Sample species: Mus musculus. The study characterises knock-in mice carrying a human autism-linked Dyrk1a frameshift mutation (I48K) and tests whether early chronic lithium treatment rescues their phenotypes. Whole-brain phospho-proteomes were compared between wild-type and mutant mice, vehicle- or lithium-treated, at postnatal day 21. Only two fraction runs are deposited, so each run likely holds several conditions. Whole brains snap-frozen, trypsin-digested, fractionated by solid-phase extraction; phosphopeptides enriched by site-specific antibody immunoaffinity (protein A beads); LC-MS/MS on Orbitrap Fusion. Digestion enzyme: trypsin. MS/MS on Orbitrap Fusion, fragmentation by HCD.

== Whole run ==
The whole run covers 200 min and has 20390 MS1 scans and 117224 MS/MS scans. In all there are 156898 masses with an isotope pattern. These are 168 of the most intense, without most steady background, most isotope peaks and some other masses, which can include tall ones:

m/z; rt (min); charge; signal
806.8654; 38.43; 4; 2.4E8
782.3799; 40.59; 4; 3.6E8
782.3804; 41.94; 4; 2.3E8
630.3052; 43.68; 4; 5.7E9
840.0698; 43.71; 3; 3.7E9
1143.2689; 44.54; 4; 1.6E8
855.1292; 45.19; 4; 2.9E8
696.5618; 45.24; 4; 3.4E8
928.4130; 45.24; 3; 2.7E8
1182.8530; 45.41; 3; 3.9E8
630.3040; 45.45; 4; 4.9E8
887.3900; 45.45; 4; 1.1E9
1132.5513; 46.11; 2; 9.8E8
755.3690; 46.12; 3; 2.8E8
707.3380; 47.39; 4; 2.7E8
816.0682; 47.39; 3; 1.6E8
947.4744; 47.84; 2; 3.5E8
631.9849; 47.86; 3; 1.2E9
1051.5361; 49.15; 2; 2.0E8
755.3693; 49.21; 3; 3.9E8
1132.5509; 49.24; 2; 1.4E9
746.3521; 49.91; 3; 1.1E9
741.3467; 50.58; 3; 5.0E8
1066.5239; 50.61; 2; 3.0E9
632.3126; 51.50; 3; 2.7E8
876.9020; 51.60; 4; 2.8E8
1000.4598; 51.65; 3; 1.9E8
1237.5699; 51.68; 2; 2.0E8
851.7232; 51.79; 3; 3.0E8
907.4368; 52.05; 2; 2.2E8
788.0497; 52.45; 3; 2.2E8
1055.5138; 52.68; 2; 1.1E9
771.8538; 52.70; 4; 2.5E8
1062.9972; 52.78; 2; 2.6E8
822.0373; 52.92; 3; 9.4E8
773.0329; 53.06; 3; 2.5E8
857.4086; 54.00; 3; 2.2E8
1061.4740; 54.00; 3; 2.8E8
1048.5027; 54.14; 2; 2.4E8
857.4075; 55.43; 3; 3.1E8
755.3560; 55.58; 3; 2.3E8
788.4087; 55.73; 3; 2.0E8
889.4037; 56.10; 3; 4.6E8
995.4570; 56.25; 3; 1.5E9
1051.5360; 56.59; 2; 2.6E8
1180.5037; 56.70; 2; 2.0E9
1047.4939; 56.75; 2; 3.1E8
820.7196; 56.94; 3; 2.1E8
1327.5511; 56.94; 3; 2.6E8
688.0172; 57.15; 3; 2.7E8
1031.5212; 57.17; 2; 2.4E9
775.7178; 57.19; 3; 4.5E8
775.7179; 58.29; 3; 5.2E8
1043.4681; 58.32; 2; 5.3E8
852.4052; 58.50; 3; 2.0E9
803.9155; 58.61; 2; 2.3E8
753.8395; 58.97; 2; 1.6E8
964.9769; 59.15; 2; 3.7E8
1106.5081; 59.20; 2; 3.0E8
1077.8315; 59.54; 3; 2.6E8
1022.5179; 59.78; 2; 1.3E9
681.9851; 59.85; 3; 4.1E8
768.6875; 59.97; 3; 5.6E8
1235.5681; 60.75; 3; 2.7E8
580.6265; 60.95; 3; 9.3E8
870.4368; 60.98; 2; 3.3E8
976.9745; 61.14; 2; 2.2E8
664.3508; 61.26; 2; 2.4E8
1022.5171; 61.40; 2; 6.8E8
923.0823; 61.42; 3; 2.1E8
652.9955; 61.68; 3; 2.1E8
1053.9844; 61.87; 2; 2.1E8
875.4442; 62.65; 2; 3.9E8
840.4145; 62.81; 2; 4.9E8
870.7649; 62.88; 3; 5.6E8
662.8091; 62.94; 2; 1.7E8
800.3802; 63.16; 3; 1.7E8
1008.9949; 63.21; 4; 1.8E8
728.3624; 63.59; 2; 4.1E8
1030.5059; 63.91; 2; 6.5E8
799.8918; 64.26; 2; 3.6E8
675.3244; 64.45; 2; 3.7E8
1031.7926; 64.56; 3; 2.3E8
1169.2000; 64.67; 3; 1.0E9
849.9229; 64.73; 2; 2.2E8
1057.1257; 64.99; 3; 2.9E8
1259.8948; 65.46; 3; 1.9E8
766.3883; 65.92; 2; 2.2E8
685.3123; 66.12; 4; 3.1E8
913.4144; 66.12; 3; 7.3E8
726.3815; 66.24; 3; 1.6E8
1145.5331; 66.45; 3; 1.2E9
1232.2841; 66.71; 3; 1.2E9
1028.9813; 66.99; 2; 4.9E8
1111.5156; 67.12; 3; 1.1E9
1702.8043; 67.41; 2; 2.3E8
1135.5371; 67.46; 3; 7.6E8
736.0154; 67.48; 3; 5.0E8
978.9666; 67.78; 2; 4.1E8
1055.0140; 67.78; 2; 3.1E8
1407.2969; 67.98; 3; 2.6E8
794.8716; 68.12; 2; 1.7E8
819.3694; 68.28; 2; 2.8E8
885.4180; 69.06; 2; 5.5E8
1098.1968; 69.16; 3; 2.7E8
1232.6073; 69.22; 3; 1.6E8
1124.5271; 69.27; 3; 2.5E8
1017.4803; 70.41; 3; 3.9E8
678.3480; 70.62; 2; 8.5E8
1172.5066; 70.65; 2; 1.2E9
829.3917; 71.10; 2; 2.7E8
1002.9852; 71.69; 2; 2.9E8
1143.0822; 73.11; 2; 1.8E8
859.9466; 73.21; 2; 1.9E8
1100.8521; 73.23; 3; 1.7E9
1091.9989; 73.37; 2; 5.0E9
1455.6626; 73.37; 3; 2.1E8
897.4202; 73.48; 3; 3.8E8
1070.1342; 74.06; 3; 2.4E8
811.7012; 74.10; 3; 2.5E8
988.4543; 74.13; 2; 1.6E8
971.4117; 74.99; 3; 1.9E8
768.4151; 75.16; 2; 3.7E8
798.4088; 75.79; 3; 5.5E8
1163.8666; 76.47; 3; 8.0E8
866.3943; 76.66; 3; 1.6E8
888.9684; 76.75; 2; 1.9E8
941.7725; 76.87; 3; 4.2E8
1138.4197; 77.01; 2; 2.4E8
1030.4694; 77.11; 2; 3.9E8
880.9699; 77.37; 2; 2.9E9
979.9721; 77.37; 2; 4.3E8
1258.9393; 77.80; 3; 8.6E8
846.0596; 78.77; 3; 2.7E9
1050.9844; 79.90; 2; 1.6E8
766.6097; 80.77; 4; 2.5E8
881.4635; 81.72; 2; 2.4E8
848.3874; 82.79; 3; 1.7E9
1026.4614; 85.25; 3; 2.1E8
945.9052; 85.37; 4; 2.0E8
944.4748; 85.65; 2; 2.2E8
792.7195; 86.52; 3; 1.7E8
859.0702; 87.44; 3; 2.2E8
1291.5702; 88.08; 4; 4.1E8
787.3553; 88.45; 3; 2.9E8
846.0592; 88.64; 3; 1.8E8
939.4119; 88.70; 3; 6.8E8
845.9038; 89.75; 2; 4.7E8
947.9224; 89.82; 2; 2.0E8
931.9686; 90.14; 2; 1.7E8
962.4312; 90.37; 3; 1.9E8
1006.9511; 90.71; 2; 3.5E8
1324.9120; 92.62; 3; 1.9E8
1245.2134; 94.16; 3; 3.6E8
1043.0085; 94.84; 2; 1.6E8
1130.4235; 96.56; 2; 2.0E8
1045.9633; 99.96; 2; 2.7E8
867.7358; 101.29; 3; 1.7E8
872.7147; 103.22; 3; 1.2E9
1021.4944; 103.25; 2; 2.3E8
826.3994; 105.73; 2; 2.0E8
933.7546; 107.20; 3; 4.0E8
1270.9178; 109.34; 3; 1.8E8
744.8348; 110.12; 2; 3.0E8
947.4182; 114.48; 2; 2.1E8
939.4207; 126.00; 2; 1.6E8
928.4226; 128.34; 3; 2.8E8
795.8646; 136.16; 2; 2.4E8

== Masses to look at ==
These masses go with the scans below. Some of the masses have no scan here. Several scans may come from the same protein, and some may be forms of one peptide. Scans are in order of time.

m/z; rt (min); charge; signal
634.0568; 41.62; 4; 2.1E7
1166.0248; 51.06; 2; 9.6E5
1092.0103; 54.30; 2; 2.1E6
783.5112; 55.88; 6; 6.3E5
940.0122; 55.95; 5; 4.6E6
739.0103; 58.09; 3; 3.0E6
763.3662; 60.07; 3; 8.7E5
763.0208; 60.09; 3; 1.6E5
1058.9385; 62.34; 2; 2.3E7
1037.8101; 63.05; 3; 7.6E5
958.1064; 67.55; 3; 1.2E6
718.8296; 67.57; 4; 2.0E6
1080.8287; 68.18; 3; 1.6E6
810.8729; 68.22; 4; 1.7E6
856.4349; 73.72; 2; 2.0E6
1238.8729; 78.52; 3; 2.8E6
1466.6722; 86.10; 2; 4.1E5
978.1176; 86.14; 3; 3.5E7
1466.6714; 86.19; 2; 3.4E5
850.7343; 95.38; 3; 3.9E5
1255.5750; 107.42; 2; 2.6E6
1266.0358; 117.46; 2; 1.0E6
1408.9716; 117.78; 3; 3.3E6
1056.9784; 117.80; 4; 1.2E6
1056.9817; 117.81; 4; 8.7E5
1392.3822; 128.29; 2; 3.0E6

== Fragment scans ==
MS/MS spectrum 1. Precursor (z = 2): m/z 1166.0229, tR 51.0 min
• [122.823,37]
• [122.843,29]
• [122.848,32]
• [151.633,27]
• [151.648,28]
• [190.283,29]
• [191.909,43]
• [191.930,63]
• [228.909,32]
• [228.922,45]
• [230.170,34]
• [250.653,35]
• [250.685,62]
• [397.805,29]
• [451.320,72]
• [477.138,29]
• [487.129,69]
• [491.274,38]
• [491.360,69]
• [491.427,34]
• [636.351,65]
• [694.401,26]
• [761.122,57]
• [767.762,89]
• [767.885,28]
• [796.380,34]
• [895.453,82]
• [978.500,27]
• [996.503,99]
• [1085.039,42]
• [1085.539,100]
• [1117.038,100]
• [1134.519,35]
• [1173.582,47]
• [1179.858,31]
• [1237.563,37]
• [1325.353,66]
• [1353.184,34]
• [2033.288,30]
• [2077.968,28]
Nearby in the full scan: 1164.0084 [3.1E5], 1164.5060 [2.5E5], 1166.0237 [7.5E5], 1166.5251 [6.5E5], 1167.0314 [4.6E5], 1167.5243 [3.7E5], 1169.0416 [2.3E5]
Labelled peaks: 451.320 y1, 636.351 b3, 694.401 y3, 796.380 b4, 895.453 b5, 978.500 b6-H2O, 996.503 b6, 1117.038 precursor-H3PO4++, 1237.563 y8-H3PO4
Best hit: [TMTpro]-TTEC[Carbamidomethyl]VTPM[Oxidation]DS[Phospho]DNEK[TMTpro] - 0.90
Protein: Phosphatidylinositol 3,4,5-trisphosphate-dependent Rac exchanger 2 protein (Prex2, Q3LAC4)

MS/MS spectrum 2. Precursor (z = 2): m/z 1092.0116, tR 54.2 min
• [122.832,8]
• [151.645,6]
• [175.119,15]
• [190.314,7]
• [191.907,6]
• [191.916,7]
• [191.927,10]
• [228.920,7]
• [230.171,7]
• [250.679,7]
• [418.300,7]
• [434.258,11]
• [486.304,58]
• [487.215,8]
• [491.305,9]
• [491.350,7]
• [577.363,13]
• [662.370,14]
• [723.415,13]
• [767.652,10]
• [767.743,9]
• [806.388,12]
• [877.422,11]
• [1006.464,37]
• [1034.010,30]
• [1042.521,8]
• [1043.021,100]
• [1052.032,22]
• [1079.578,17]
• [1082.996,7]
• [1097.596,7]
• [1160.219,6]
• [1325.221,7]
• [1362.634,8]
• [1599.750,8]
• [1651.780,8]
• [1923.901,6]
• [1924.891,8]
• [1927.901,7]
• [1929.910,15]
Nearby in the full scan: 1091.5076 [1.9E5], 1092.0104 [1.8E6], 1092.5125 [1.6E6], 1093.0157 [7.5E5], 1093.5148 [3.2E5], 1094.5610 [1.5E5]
Labelled peaks: 175.119 y1, 434.258 b1, 486.304 y4, 723.415 y7-H3PO4, 806.388 b4, 877.422 b5, 1006.464 b6, 1043.021 precursor-H3PO4++, 1079.578 y11-H3PO4, 1362.634 b10, 1599.750 b13-H3PO4, 1651.780 y16-H3PO4
Best hit: [TMTpro]-ENEEAEPSTAPGT[Phospho]PTLR - 0.90
Protein: ATP-binding cassette sub-family C member 4 (Abcc4, E9Q236)

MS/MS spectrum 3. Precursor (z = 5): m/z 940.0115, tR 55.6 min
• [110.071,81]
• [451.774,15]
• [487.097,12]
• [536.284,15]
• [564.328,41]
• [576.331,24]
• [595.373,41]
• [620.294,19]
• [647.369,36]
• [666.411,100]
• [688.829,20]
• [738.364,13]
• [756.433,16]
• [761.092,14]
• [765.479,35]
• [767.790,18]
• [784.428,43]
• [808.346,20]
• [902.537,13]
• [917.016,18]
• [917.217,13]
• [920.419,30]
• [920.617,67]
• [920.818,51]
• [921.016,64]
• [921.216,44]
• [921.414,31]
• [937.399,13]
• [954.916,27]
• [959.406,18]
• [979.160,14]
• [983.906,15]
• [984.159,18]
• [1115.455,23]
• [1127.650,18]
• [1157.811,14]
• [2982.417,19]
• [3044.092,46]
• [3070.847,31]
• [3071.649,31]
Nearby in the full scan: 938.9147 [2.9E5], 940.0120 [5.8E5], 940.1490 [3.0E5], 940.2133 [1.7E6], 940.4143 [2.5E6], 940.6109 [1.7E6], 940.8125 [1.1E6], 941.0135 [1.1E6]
Labelled peaks: 110.071 imm H, 451.774 y6++, 564.328 y9++, 576.331 b3, 595.373 y3, 620.294 b9++, 647.369 b4, 666.411 y4, 688.829 b10++, 738.364 b11++, 756.433 a5, 765.479 y5, 784.428 b5, 902.537 y6, 920.419 precursor-H3PO4^5, 920.617 precursor-H3PO4^5 M+1, 920.818 precursor-H3PO4^5 M+2, 921.016 precursor-H3PO4^5 M+3, 1127.650 y9
Best hit: [TMTpro]-AAEAHPQDDHVEEEC[Carbamidomethyl]FHDC[Carbamidomethyl]S[Phospho]ASFEEEQPGAHVAGSK[TMTpro] - 0.45; [TMTpro]-AAEAHPQDDHVEEEC[Carbamidomethyl]FHDC[Carbamidomethyl]SAS[Phospho]FEEEQPGAHVAGSK[TMTpro] - 0.45
Protein: Tetratricopeptide repeat protein 1 (Ttc1, Q91Z38)

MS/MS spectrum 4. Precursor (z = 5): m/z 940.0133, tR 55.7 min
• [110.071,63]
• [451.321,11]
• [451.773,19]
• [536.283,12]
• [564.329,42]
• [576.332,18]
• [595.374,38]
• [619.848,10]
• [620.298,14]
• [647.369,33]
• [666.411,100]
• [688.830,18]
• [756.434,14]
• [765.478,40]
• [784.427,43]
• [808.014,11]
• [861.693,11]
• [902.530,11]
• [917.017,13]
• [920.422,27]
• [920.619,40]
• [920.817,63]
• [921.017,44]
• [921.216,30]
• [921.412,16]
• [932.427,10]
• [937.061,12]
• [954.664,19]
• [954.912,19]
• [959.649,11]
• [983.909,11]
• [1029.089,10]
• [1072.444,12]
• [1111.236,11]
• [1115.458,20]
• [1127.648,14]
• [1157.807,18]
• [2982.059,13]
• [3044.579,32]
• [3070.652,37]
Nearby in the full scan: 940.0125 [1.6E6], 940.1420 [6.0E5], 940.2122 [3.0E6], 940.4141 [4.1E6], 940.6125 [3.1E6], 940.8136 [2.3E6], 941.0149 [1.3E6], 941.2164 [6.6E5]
Labelled peaks: 110.071 imm H, 451.321 y1, 451.773 y6++, 564.329 y9++, 576.332 b3, 595.374 y3, 619.848 y10-NH3++, 620.298 b9++, 647.369 b4, 666.411 y4, 688.830 b10++, 756.434 a5, 765.478 y5, 784.427 b5, 808.014 b18+++, 902.530 y6, 917.017 b20+++, 920.422 precursor-H3PO4^5, 920.619 precursor-H3PO4^5 M+1, 920.817 precursor-H3PO4^5 M+2, 921.017 precursor-H3PO4^5 M+3, 1127.648 y9
Best hit: [TMTpro]-AAEAHPQDDHVEEEC[Carbamidomethyl]FHDC[Carbamidomethyl]S[Phospho]ASFEEEQPGAHVAGSK[TMTpro] - 0.45; [TMTpro]-AAEAHPQDDHVEEEC[Carbamidomethyl]FHDC[Carbamidomethyl]SAS[Phospho]FEEEQPGAHVAGSK[TMTpro] - 0.45
Protein: Tetratricopeptide repeat protein 1 (Ttc1, Q91Z38)

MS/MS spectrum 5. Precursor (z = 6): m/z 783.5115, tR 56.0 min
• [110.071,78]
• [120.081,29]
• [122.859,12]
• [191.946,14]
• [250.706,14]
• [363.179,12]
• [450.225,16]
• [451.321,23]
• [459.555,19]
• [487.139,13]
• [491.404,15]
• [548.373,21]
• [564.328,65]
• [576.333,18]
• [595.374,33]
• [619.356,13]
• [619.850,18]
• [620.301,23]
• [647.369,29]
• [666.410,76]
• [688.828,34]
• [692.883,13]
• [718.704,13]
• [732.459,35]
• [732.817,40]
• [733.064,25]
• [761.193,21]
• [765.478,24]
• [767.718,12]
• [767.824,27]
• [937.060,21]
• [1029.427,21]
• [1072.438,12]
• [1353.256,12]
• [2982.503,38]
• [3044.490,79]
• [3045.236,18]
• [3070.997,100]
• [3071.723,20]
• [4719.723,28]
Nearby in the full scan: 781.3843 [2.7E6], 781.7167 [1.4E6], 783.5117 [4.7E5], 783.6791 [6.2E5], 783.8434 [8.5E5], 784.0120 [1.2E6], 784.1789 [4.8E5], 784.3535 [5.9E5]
Labelled peaks: 110.071 imm H, 120.081 imm F, 363.179 int HPQ, 451.321 y1, 459.555 b10+++, 564.328 y9++, 576.333 b3, 595.374 y3, 619.356 y10-H2O++, 619.850 y10-NH3++, 620.301 b9++, 647.369 b4, 666.410 y4, 688.828 b10++, 692.883 y11++, 765.478 y5
Best hit: [TMTpro]-AAEAHPQDDHVEEEC[Carbamidomethyl]FHDC[Carbamidomethyl]S[Phospho]ASFEEEQPGAHVAGSK[TMTpro] - 0.45; [TMTpro]-AAEAHPQDDHVEEEC[Carbamidomethyl]FHDC[Carbamidomethyl]SAS[Phospho]FEEEQPGAHVAGSK[TMTpro] - 0.45
Protein: Tetratricopeptide repeat protein 1 (Ttc1, Q91Z38)

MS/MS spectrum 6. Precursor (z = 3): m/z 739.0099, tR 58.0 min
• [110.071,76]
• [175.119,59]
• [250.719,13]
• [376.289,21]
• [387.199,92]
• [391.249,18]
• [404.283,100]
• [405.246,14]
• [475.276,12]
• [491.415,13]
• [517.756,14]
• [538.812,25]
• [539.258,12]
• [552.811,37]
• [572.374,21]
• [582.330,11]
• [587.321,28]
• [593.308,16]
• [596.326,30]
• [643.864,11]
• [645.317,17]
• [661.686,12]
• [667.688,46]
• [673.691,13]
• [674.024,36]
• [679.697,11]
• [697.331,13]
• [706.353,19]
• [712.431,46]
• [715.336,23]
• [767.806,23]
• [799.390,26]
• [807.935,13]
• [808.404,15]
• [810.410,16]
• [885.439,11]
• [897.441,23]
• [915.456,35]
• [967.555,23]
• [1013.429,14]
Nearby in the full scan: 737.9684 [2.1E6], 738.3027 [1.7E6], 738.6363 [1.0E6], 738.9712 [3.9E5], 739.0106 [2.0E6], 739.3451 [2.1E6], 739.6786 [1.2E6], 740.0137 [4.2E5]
Labelled peaks: 110.071 imm H, 175.119 y1, 376.289 a1, 387.199 y3, 404.283 b1, 552.811 b9-H3PO4++, 572.374 b3, 593.308 int PSAHSI, 596.326 b10-H3PO4++, 645.317 b10++, 706.353 precursor-H3PO4+++, 712.431 b5-H3PO4, 715.336 y7-H3PO4, 810.410 b5, 915.456 y9-H3PO4, 967.555 b8-H3PO4, 1013.429 y9
Best hit: [TMTpro]-VPAAS[Phospho]PSAHSISAST[Phospho]PDR - 0.70; [TMTpro]-VPAAS[Phospho]PSAHSISAS[Phospho]TPDR - 0.20; [TMTpro]-VPAAS[Phospho]PSAHSIS[Phospho]ASTPDR - 0.10
Protein: Serine/threonine-protein kinase MARK1 (Mark1, Q8VHJ5)

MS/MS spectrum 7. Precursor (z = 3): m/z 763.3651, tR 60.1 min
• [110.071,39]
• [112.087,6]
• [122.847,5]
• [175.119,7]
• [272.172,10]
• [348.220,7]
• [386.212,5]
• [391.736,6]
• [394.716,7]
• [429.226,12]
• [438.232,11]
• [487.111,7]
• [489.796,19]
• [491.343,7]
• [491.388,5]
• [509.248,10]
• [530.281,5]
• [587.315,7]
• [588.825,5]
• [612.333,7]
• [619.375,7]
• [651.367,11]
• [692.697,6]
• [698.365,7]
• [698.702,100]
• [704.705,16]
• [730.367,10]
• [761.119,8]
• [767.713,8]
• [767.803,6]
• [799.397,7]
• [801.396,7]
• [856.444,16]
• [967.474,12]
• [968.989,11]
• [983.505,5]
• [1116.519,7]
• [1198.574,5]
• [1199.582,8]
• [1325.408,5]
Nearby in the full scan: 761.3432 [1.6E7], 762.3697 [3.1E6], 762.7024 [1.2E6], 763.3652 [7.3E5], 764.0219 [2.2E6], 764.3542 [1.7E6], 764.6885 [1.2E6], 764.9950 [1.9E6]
Labelled peaks: 110.071 imm H, 112.087 imm R-NH3, 175.119 y1, 509.248 y4, 619.375 b3, 730.367 precursor-H3PO4+++, 856.444 y7, 967.474 y8-NH3
Best hit: [TMTpro]-NSITS[Phospho]ATDEQPHIGNYR isolated at M+1 - 0.35; [TMTpro]-NSIT[Phospho]SATDEQPHIGNYR isolated at M+1 - 0.15; [TMTpro]-NSITSAT[Phospho]DEQPHIGNYR isolated at M+1 - 0.15
Protein: Serine/threonine-protein kinase MARK1 (Mark1, Q8VHJ5), if the peptide is right

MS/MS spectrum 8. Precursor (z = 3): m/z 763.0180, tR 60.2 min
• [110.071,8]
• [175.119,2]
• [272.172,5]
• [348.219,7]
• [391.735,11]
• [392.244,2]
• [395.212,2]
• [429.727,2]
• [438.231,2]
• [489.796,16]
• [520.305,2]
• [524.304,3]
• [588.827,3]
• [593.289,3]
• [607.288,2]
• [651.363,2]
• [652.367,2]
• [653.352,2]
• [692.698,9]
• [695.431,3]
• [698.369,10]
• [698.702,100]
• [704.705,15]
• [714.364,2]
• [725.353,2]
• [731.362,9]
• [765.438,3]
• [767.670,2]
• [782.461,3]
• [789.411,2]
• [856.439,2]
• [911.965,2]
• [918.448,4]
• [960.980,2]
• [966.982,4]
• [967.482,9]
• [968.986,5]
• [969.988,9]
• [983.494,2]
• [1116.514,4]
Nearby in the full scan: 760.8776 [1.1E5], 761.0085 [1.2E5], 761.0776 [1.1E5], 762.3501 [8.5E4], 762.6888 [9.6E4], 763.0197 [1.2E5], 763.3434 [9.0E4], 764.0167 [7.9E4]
Labelled peaks: 110.071 imm H, 175.119 y1, 856.439 y7, 967.482 y8-NH3
Best hit: [TMTpro]-NSITS[Phospho]ATDEQPHIGNYR - 0.20; [TMTpro]-NS[Phospho]ITSATDEQPHIGNYR - 0.15; [TMTpro]-NSITSAT[Phospho]DEQPHIGNYR - 0.10; [TMTpro]-NSIT[Phospho]SATDEQPHIGNYR - 0.10
Protein: Serine/threonine-protein kinase MARK1 (Mark1, Q8VHJ5), if the peptide is right

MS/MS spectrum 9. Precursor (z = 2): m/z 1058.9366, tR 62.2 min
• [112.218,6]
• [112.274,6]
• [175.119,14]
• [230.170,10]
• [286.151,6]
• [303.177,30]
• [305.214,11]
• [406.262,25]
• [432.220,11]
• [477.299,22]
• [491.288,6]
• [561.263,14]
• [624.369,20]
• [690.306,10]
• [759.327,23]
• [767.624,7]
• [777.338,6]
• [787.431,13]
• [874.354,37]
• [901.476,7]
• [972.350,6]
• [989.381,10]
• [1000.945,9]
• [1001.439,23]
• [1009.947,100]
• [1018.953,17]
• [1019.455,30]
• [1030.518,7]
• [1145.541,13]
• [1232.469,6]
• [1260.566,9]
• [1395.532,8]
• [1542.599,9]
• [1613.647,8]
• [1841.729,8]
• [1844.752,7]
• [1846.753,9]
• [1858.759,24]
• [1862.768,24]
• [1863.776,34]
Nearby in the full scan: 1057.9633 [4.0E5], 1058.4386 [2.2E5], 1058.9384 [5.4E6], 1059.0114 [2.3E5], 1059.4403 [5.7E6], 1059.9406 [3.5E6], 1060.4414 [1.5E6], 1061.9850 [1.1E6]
Labelled peaks: 175.119 y1, 286.151 y2-NH3, 303.177 y2, 305.214 whole tag, 406.262 b1, 432.220 y3, 477.299 b2, 561.263 y4, 624.369 b3, 690.306 y5, 759.327 y6-H3PO4, 787.431 b4, 874.354 y7-H3PO4, 901.476 b5, 989.381 y8-H3PO4, 1009.947 precursor-H3PO4++, 1030.518 b6, 1145.541 b7, 1232.469 y10-H3PO4, 1260.566 b8, 1395.532 y11-H3PO4, 1542.599 y12-H3PO4, 1613.647 y13-H3PO4
Best hit: [TMTpro]-TAFYNEDDS[Phospho]EEEQR - 0.99
Protein: PH-interacting protein (Phip, Q8VDD9)

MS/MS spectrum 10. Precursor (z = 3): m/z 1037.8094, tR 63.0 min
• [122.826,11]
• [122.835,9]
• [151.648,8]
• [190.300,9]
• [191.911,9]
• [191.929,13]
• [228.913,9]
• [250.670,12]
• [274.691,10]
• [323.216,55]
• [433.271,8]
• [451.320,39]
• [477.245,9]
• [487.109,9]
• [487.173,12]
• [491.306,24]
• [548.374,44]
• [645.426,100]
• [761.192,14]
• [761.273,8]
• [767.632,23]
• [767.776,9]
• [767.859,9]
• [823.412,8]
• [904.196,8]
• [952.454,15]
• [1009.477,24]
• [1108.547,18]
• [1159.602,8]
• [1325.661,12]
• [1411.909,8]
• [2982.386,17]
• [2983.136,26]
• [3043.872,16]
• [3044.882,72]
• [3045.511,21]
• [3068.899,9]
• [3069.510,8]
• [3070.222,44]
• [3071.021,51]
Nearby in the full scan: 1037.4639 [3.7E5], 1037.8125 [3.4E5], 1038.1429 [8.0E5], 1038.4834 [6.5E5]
Labelled peaks: 274.691 y2++, 323.216 y3++, 433.271 b1, 451.320 y1, 548.374 y2, 645.426 y3, 823.412 b5, 952.454 b6, 1009.477 b7, 1108.547 b8
Best hit: [TMTpro]-QDTSSEGVSTVEDQNDSDST[Phospho]PPK[TMTpro] - 0.25; [TMTpro]-QDTSSEGVS[Phospho]TVEDQNDSDSTPPK[TMTpro] - 0.25; [TMTpro]-QDTSSEGVSTVEDQNDS[Phospho]DSTPPK[TMTpro] - 0.15; [TMTpro]-QDTSSEGVSTVEDQNDSDS[Phospho]TPPK[TMTpro] - 0.10
Protein: Zinc finger E-box-binding homeobox 1 (Zeb1, Q64318), if the peptide is right

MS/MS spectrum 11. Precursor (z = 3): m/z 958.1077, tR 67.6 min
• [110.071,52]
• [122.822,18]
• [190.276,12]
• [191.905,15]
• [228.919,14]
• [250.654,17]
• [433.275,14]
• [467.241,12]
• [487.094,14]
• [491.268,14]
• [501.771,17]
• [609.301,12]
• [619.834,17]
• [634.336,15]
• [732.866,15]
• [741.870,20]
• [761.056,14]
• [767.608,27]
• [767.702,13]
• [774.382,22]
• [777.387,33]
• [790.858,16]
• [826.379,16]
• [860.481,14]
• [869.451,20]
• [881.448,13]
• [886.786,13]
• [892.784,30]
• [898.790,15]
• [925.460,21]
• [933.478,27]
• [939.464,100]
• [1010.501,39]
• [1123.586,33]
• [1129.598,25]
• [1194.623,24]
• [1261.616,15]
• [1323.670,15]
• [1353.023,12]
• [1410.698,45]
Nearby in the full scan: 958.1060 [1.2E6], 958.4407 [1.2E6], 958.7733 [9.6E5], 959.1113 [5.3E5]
Labelled peaks: 110.071 imm H, 433.275 b1, 774.382 y14++, 790.858 b12-H3PO4++, 826.379 b13-H3PO4++, 939.464 y8, 1010.501 y9, 1123.586 y10, 1194.623 y11, 1323.670 y12, 1410.698 y13
Best hit: [TMTpro]-QS[Phospho]ASFGS[Phospho]PVHSEALAPESVSHQR - 0.50; [TMTpro]-QSAS[Phospho]FGS[Phospho]PVHSEALAPESVSHQR - 0.30; [TMTpro]-QS[Phospho]AS[Phospho]FGSPVHSEALAPESVSHQR - 0.10
Protein: MKIAA4127 protein (Bltp3a, Q570Z6)

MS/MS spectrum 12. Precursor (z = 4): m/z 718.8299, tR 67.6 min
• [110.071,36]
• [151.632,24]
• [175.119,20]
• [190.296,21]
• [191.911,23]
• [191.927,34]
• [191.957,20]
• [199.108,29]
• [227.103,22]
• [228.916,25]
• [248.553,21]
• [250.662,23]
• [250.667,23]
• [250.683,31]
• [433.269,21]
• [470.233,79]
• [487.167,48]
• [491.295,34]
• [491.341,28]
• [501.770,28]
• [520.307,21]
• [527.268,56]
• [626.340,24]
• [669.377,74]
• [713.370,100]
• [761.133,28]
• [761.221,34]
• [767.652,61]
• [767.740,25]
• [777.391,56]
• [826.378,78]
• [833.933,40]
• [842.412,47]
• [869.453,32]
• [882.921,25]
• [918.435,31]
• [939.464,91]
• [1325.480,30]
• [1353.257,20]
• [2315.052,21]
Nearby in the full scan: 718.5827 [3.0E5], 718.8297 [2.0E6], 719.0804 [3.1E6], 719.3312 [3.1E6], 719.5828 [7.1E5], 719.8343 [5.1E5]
Labelled peaks: 110.071 imm H, 175.119 y1, 199.108 int PE-CO, 227.103 int PE, 433.269 b1, 470.233 y8++, 520.307 b2, 527.268 y4, 626.340 y5, 713.370 y6, 826.378 b13-H3PO4++, 842.412 y7, 882.921 b14-H3PO4++, 918.435 b15-H3PO4++, 939.464 y8
Best hit: [TMTpro]-QSAS[Phospho]FGS[Phospho]PVHSEALAPESVSHQR - 0.65; [TMTpro]-QSASFGS[Phospho]PVHS[Phospho]EALAPESVSHQR - 0.10; [TMTpro]-QSAS[Phospho]FGSPVHS[Phospho]EALAPESVSHQR - 0.05
Protein: MKIAA4127 protein (Bltp3a, Q570Z6)

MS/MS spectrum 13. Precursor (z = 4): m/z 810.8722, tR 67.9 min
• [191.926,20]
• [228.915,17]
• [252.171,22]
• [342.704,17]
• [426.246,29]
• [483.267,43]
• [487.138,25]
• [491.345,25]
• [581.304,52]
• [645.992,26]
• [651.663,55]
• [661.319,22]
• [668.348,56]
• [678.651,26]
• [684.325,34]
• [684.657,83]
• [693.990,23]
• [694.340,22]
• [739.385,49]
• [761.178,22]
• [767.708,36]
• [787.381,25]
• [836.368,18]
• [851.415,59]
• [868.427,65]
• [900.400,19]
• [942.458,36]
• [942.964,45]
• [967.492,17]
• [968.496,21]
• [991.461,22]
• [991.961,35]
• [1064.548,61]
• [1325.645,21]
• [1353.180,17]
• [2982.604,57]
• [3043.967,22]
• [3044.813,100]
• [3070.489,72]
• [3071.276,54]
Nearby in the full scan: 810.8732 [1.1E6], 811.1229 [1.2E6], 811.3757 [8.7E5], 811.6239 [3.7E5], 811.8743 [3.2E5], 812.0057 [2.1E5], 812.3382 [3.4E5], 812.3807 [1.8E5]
Labelled peaks: 342.704 b3++, 426.246 y4, 483.267 y5, 581.304 y12++, 668.348 y7, 739.385 y8, 787.381 b11-H3PO4++, 836.368 b11++, 868.427 y9, 900.400 b12++, 967.492 y10, 991.461 b14-H3PO4++, 991.961 b14-H3PO4++ M+1, 1064.548 y11
Best hit: [TMTpro]-ELHYGREES[Phospho]GEQLS[Phospho]PPVEAGQGPPGR - 0.90
Protein: Zinc finger and BTB domain containing 16 (Zbtb16, Q3UQ17)

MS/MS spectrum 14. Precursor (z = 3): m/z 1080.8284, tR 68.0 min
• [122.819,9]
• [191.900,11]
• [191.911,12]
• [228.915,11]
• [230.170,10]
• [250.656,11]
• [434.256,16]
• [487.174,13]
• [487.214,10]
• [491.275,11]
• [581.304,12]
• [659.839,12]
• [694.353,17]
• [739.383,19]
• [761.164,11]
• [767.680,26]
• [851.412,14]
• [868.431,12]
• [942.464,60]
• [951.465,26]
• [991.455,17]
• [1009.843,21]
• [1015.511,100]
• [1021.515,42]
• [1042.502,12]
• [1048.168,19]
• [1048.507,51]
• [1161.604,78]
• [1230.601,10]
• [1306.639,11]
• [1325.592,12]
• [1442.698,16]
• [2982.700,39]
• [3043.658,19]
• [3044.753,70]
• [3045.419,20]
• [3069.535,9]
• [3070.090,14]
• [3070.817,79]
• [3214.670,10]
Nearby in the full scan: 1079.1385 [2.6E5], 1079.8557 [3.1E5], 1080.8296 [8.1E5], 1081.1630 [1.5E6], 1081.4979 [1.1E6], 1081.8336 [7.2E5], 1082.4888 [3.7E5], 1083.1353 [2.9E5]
Same neutral mass as scan 13, at another charge and at about the same time. Shared peaks include that scan's y8, y9 and y12++.
Labelled peaks: 434.256 b1, 581.304 y12++, 659.839 b8++, 694.353 b9-H3PO4++, 739.383 y8, 868.431 y9, 991.455 b14-H3PO4++, 1048.168 precursor-H3PO4+++, 1048.507 precursor-H3PO4+++ M+1, 1161.604 y12
Best hit: [TMTpro]-ELHYGREES[Phospho]GEQLS[Phospho]PPVEAGQGPPGR - 0.90
Protein: Zinc finger and BTB domain containing 16 (Zbtb16, Q3UQ17)

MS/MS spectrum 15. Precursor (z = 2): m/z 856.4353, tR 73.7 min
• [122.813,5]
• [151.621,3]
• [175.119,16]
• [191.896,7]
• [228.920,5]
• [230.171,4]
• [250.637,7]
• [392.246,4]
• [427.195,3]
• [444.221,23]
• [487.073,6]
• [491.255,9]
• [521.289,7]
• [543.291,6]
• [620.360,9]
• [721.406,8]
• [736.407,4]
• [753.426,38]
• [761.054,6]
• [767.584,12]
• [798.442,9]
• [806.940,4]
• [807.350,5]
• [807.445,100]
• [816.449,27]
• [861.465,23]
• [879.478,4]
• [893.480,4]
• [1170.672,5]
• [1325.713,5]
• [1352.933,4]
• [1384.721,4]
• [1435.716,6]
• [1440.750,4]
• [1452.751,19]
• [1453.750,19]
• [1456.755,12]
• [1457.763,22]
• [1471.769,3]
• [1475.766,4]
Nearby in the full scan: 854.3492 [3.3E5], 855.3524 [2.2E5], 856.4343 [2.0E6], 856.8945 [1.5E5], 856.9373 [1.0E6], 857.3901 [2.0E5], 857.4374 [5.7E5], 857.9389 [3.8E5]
Labelled peaks: 175.119 y1, 392.246 b1, 427.195 y4-NH3, 444.221 y4, 521.289 b2, 543.291 y5, 620.360 b3, 721.406 b4, 753.426 y7, 807.445 precursor-H3PO4++, 861.465 b6-H3PO4, 893.480 y9-H3PO4, 1170.672 b9-H3PO4
Best hit: [TMTpro]-SEVTAS[Phospho]PLVGPDR - 0.99
Protein: Serine/threonine-protein kinase MARK1 (Mark1, Q8VHJ5)

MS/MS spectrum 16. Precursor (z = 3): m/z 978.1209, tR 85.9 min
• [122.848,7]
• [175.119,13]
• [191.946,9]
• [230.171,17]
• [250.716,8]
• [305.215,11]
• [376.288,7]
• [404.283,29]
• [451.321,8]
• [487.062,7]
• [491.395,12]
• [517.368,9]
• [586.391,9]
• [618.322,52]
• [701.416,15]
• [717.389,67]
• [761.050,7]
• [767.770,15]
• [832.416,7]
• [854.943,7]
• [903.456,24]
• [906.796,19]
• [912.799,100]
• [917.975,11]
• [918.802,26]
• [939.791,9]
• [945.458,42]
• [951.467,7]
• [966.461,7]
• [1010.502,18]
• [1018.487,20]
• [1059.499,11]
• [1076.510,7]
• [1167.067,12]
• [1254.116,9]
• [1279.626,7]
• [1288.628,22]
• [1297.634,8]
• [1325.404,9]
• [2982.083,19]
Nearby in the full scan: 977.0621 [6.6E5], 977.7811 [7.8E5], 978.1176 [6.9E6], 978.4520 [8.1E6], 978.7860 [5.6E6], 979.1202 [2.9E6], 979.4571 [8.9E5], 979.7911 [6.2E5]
Labelled peaks: 175.119 y1, 305.215 whole tag, 376.288 a1, 404.283 b1, 517.368 b2, 586.391 b3-H3PO4, 618.322 y6, 701.416 b4-H3PO4, 717.389 y7, 832.416 y8, 854.943 y13++, 903.456 y9, 945.458 precursor-H3PO4+++, 966.461 b11-H3PO4++, 1018.487 y10, 1059.499 b13-H3PO4++
Best hit: [TMTpro]-VLS[Phospho]DS[Phospho]EEEEK[TMTpro]DADVPGTSTR - 0.99
Protein: PH-interacting protein (Phip, Q8VDD9)

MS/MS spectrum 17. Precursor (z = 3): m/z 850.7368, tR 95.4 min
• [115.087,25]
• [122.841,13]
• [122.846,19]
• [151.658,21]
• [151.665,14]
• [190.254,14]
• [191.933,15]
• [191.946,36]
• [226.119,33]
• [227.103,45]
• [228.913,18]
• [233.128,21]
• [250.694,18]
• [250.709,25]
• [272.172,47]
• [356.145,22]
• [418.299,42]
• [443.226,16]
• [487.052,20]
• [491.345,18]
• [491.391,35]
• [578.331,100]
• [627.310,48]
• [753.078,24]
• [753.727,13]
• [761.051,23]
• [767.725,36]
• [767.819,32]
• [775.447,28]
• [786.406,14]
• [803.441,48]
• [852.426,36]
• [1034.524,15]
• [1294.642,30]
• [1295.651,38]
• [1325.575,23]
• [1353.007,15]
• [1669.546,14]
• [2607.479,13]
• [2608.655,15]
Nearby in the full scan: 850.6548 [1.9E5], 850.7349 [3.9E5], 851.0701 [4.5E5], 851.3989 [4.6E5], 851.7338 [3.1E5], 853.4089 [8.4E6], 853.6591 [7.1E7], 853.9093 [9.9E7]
Labelled peaks: 272.172 y2, 356.145 int PEE, 418.299 b1, 578.331 b2, 627.310 y5, 775.447 a4, 803.441 b4, 852.426 y7, 1034.524 y9-H3PO4, 1294.642 y11-H3PO4, 1295.651 y11-H3PO4 M+1
Best hit: [TMTpro]-LC[Carbamidomethyl]PQPEEPYLS[Phospho]PQPEEPR - 0.90
Protein: Histone-lysine N-methyltransferase 2D (Kmt2d, Q6PDK2)

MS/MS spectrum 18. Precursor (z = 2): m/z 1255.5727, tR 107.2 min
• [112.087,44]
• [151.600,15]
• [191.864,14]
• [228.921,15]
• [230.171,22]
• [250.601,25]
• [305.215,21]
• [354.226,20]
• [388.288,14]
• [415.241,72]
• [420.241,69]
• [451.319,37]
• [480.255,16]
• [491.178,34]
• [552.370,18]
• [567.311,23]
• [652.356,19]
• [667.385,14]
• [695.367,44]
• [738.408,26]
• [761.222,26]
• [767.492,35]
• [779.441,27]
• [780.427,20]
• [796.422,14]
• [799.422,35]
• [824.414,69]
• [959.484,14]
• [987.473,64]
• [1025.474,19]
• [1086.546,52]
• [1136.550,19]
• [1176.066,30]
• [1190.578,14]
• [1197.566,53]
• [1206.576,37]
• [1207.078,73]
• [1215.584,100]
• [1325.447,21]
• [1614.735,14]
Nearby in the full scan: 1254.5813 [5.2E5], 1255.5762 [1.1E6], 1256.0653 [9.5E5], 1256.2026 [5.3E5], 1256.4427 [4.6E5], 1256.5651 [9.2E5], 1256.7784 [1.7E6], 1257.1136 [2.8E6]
Labelled peaks: -
Best hit: no peptide assigned

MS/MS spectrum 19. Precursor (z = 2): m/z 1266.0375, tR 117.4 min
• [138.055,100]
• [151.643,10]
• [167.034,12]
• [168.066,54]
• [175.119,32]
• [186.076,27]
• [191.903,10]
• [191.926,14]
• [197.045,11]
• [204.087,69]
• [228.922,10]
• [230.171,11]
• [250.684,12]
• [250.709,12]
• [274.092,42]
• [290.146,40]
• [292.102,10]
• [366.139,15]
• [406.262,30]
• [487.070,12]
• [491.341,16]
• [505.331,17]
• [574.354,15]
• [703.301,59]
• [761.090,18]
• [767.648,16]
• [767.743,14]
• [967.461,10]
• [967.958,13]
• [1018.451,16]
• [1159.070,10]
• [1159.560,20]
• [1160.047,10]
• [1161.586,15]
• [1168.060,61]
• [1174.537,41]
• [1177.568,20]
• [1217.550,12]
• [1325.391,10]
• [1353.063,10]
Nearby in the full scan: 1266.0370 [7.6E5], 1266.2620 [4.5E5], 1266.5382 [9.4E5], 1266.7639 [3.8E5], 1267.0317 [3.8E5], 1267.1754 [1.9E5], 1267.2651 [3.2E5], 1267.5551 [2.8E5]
Labelled peaks: 175.119 y1, 290.146 y2, 406.262 b1, 505.331 b2, 574.354 b3-H3PO4, 703.301 y7, 1018.451 y10, 1174.537 y12
Best hit: [TMTpro]-TVS[Phospho]QQS[Phospho]FDGVSLDSGGPDDR - 0.90
Protein: MKIAA4127 protein (Bltp3a, Q570Z6)

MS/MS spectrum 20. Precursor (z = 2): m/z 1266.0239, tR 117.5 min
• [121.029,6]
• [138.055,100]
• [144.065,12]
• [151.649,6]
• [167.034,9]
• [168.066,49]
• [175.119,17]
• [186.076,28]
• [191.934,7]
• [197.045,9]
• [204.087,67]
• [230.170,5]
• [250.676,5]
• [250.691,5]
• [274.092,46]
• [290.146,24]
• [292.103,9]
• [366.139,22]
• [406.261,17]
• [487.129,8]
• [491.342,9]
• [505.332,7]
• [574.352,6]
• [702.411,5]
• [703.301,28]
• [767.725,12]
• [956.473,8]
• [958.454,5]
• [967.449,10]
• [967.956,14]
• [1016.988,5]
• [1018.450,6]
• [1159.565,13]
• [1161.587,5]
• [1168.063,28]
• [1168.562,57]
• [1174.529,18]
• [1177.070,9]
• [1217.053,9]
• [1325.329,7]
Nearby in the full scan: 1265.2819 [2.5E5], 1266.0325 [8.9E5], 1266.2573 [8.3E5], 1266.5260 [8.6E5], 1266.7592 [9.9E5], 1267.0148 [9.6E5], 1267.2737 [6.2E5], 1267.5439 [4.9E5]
Same precursor as scan 19 and at about the same time. Shared peaks include that scan's b1, b2, y1, y2, y7, y10 and y12.
Labelled peaks: 175.119 y1, 290.146 y2, 406.261 b1, 505.332 b2, 574.352 b3-H3PO4, 702.411 b4-H3PO4, 703.301 y7, 1018.450 y10, 1174.529 y12, 1217.053 precursor-H3PO4++
Best hit: [TMTpro]-TVS[Phospho]QQS[Phospho]FDGVSLDSGGPDDR - 0.90
Protein: MKIAA4127 protein (Bltp3a, Q570Z6)

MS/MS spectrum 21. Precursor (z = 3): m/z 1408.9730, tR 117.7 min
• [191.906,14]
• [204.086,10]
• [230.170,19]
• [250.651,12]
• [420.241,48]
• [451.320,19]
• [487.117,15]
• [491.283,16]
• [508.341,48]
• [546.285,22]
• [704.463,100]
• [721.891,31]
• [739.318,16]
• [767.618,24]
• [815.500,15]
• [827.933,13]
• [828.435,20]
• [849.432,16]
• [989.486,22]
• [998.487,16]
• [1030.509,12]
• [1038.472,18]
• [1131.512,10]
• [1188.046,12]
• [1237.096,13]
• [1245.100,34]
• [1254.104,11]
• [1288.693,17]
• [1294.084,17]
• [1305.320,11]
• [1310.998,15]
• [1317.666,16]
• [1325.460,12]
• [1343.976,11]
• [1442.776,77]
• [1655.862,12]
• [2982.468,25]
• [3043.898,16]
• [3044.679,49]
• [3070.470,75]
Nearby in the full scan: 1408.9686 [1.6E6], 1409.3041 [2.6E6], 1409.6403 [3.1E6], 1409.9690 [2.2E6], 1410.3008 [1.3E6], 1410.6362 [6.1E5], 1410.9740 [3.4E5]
Labelled peaks: 420.241 b1, 451.320 y1, 508.341 y2, 546.285 b3-H3PO4, 704.463 y4, 721.891 y11++, 815.500 y5-NH3, 827.933 y13++, 828.435 y13++ M+1, 1030.509 b8-H3PO4, 1288.693 y9, 1442.776 y11, 3070.470 y26-H3PO4
Best hit: [TMTpro]-DGS[Phospho]GENLAAS[Phospho]QERLPS[Phospho]DGELPDPGPC[Carbamidomethyl]AQQPVGK[TMTpro] - 0.85
Protein: MKIAA4127 protein (Bltp3a, Q570Z6)

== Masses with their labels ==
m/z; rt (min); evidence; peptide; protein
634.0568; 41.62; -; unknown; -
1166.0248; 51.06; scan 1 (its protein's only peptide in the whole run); [TMTpro]-TTEC[Carbamidomethyl]VTPM[Oxidation]DS[Phospho]DNEK[TMTpro]; Prex2 (rests on one peptide)
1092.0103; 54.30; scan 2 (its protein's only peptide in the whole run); [TMTpro]-ENEEAEPSTAPGT[Phospho]PTLR; Abcc4 (rests on one peptide)
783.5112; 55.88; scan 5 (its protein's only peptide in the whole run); [TMTpro]-AAEAHPQDDHVEEEC[Carbamidomethyl]FHDC[Carbamidomethyl]S[Phospho]ASFEEEQPGAHVAGSK[TMTpro] (site uncertain); Ttc1 (rests on one peptide)
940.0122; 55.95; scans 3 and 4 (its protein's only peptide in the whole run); [TMTpro]-AAEAHPQDDHVEEEC[Carbamidomethyl]FHDC[Carbamidomethyl]S[Phospho]ASFEEEQPGAHVAGSK[TMTpro] (site uncertain); Ttc1 (rests on one peptide)
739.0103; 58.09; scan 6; [TMTpro]-VPAAS[Phospho]PSAHSISAST[Phospho]PDR (site uncertain); Mark1
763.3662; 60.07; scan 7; [TMTpro]-NSITS[Phospho]ATDEQPHIGNYR isolated at M+1 (only a guess); Mark1, if the peptide is right
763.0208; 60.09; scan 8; [TMTpro]-NSITS[Phospho]ATDEQPHIGNYR (only a guess); Mark1, if the peptide is right
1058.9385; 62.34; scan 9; [TMTpro]-TAFYNEDDS[Phospho]EEEQR; Phip
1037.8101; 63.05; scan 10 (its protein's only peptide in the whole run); [TMTpro]-QDTSSEGVSTVEDQNDSDST[Phospho]PPK[TMTpro] (only a guess); Zeb1, if the peptide is right (rests on one peptide)
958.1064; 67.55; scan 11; [TMTpro]-QS[Phospho]ASFGS[Phospho]PVHSEALAPESVSHQR (site uncertain); Bltp3a
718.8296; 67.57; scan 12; [TMTpro]-QSAS[Phospho]FGS[Phospho]PVHSEALAPESVSHQR (site uncertain); Bltp3a
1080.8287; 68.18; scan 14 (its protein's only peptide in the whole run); [TMTpro]-ELHYGREES[Phospho]GEQLS[Phospho]PPVEAGQGPPGR; Zbtb16 (rests on one peptide)
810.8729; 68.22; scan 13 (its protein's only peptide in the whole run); [TMTpro]-ELHYGREES[Phospho]GEQLS[Phospho]PPVEAGQGPPGR; Zbtb16 (rests on one peptide)
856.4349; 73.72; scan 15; [TMTpro]-SEVTAS[Phospho]PLVGPDR; Mark1
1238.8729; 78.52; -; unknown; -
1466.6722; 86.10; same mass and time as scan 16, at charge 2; [TMTpro]-VLS[Phospho]DS[Phospho]EEEEK[TMTpro]DADVPGTSTR; Phip
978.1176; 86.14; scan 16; [TMTpro]-VLS[Phospho]DS[Phospho]EEEEK[TMTpro]DADVPGTSTR; Phip
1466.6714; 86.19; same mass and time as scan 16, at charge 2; [TMTpro]-VLS[Phospho]DS[Phospho]EEEEK[TMTpro]DADVPGTSTR; Phip
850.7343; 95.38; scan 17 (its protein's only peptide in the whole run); [TMTpro]-LC[Carbamidomethyl]PQPEEPYLS[Phospho]PQPEEPR; Kmt2d (rests on one peptide)
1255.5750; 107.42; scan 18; unknown; -
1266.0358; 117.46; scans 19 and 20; [TMTpro]-TVS[Phospho]QQS[Phospho]FDGVSLDSGGPDDR; Bltp3a
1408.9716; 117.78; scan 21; [TMTpro]-DGS[Phospho]GENLAAS[Phospho]QERLPS[Phospho]DGELPDPGPC[Carbamidomethyl]AQQPVGK[TMTpro]; Bltp3a
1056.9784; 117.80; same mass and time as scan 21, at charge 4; [TMTpro]-DGS[Phospho]GENLAAS[Phospho]QERLPS[Phospho]DGELPDPGPC[Carbamidomethyl]AQQPVGK[TMTpro]; Bltp3a
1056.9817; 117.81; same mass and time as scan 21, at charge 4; [TMTpro]-DGS[Phospho]GENLAAS[Phospho]QERLPS[Phospho]DGELPDPGPC[Carbamidomethyl]AQQPVGK[TMTpro]; Bltp3a
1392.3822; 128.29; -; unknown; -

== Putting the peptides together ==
- Scans 6 and 15: 2 peptides of Serine/threonine-protein kinase MARK1 (Mark1, Q8VHJ5). These scans cover residues 470-482 and 584-601 of its 795 residues. Scans 7 and 8 may belong here too.
- Scans 9 and 16: 2 peptides of PH-interacting protein (Phip, Q8VDD9). These scans cover residues 1279-1298 and 1775-1788 of its 1821 residues.
- Scans 11, 12, 19, 20 and 21: 3 peptides of MKIAA4127 protein (Bltp3a, Q570Z6). These scans cover residues 824-846, 1008-1040 and 1174-1193 of its 1510 residues.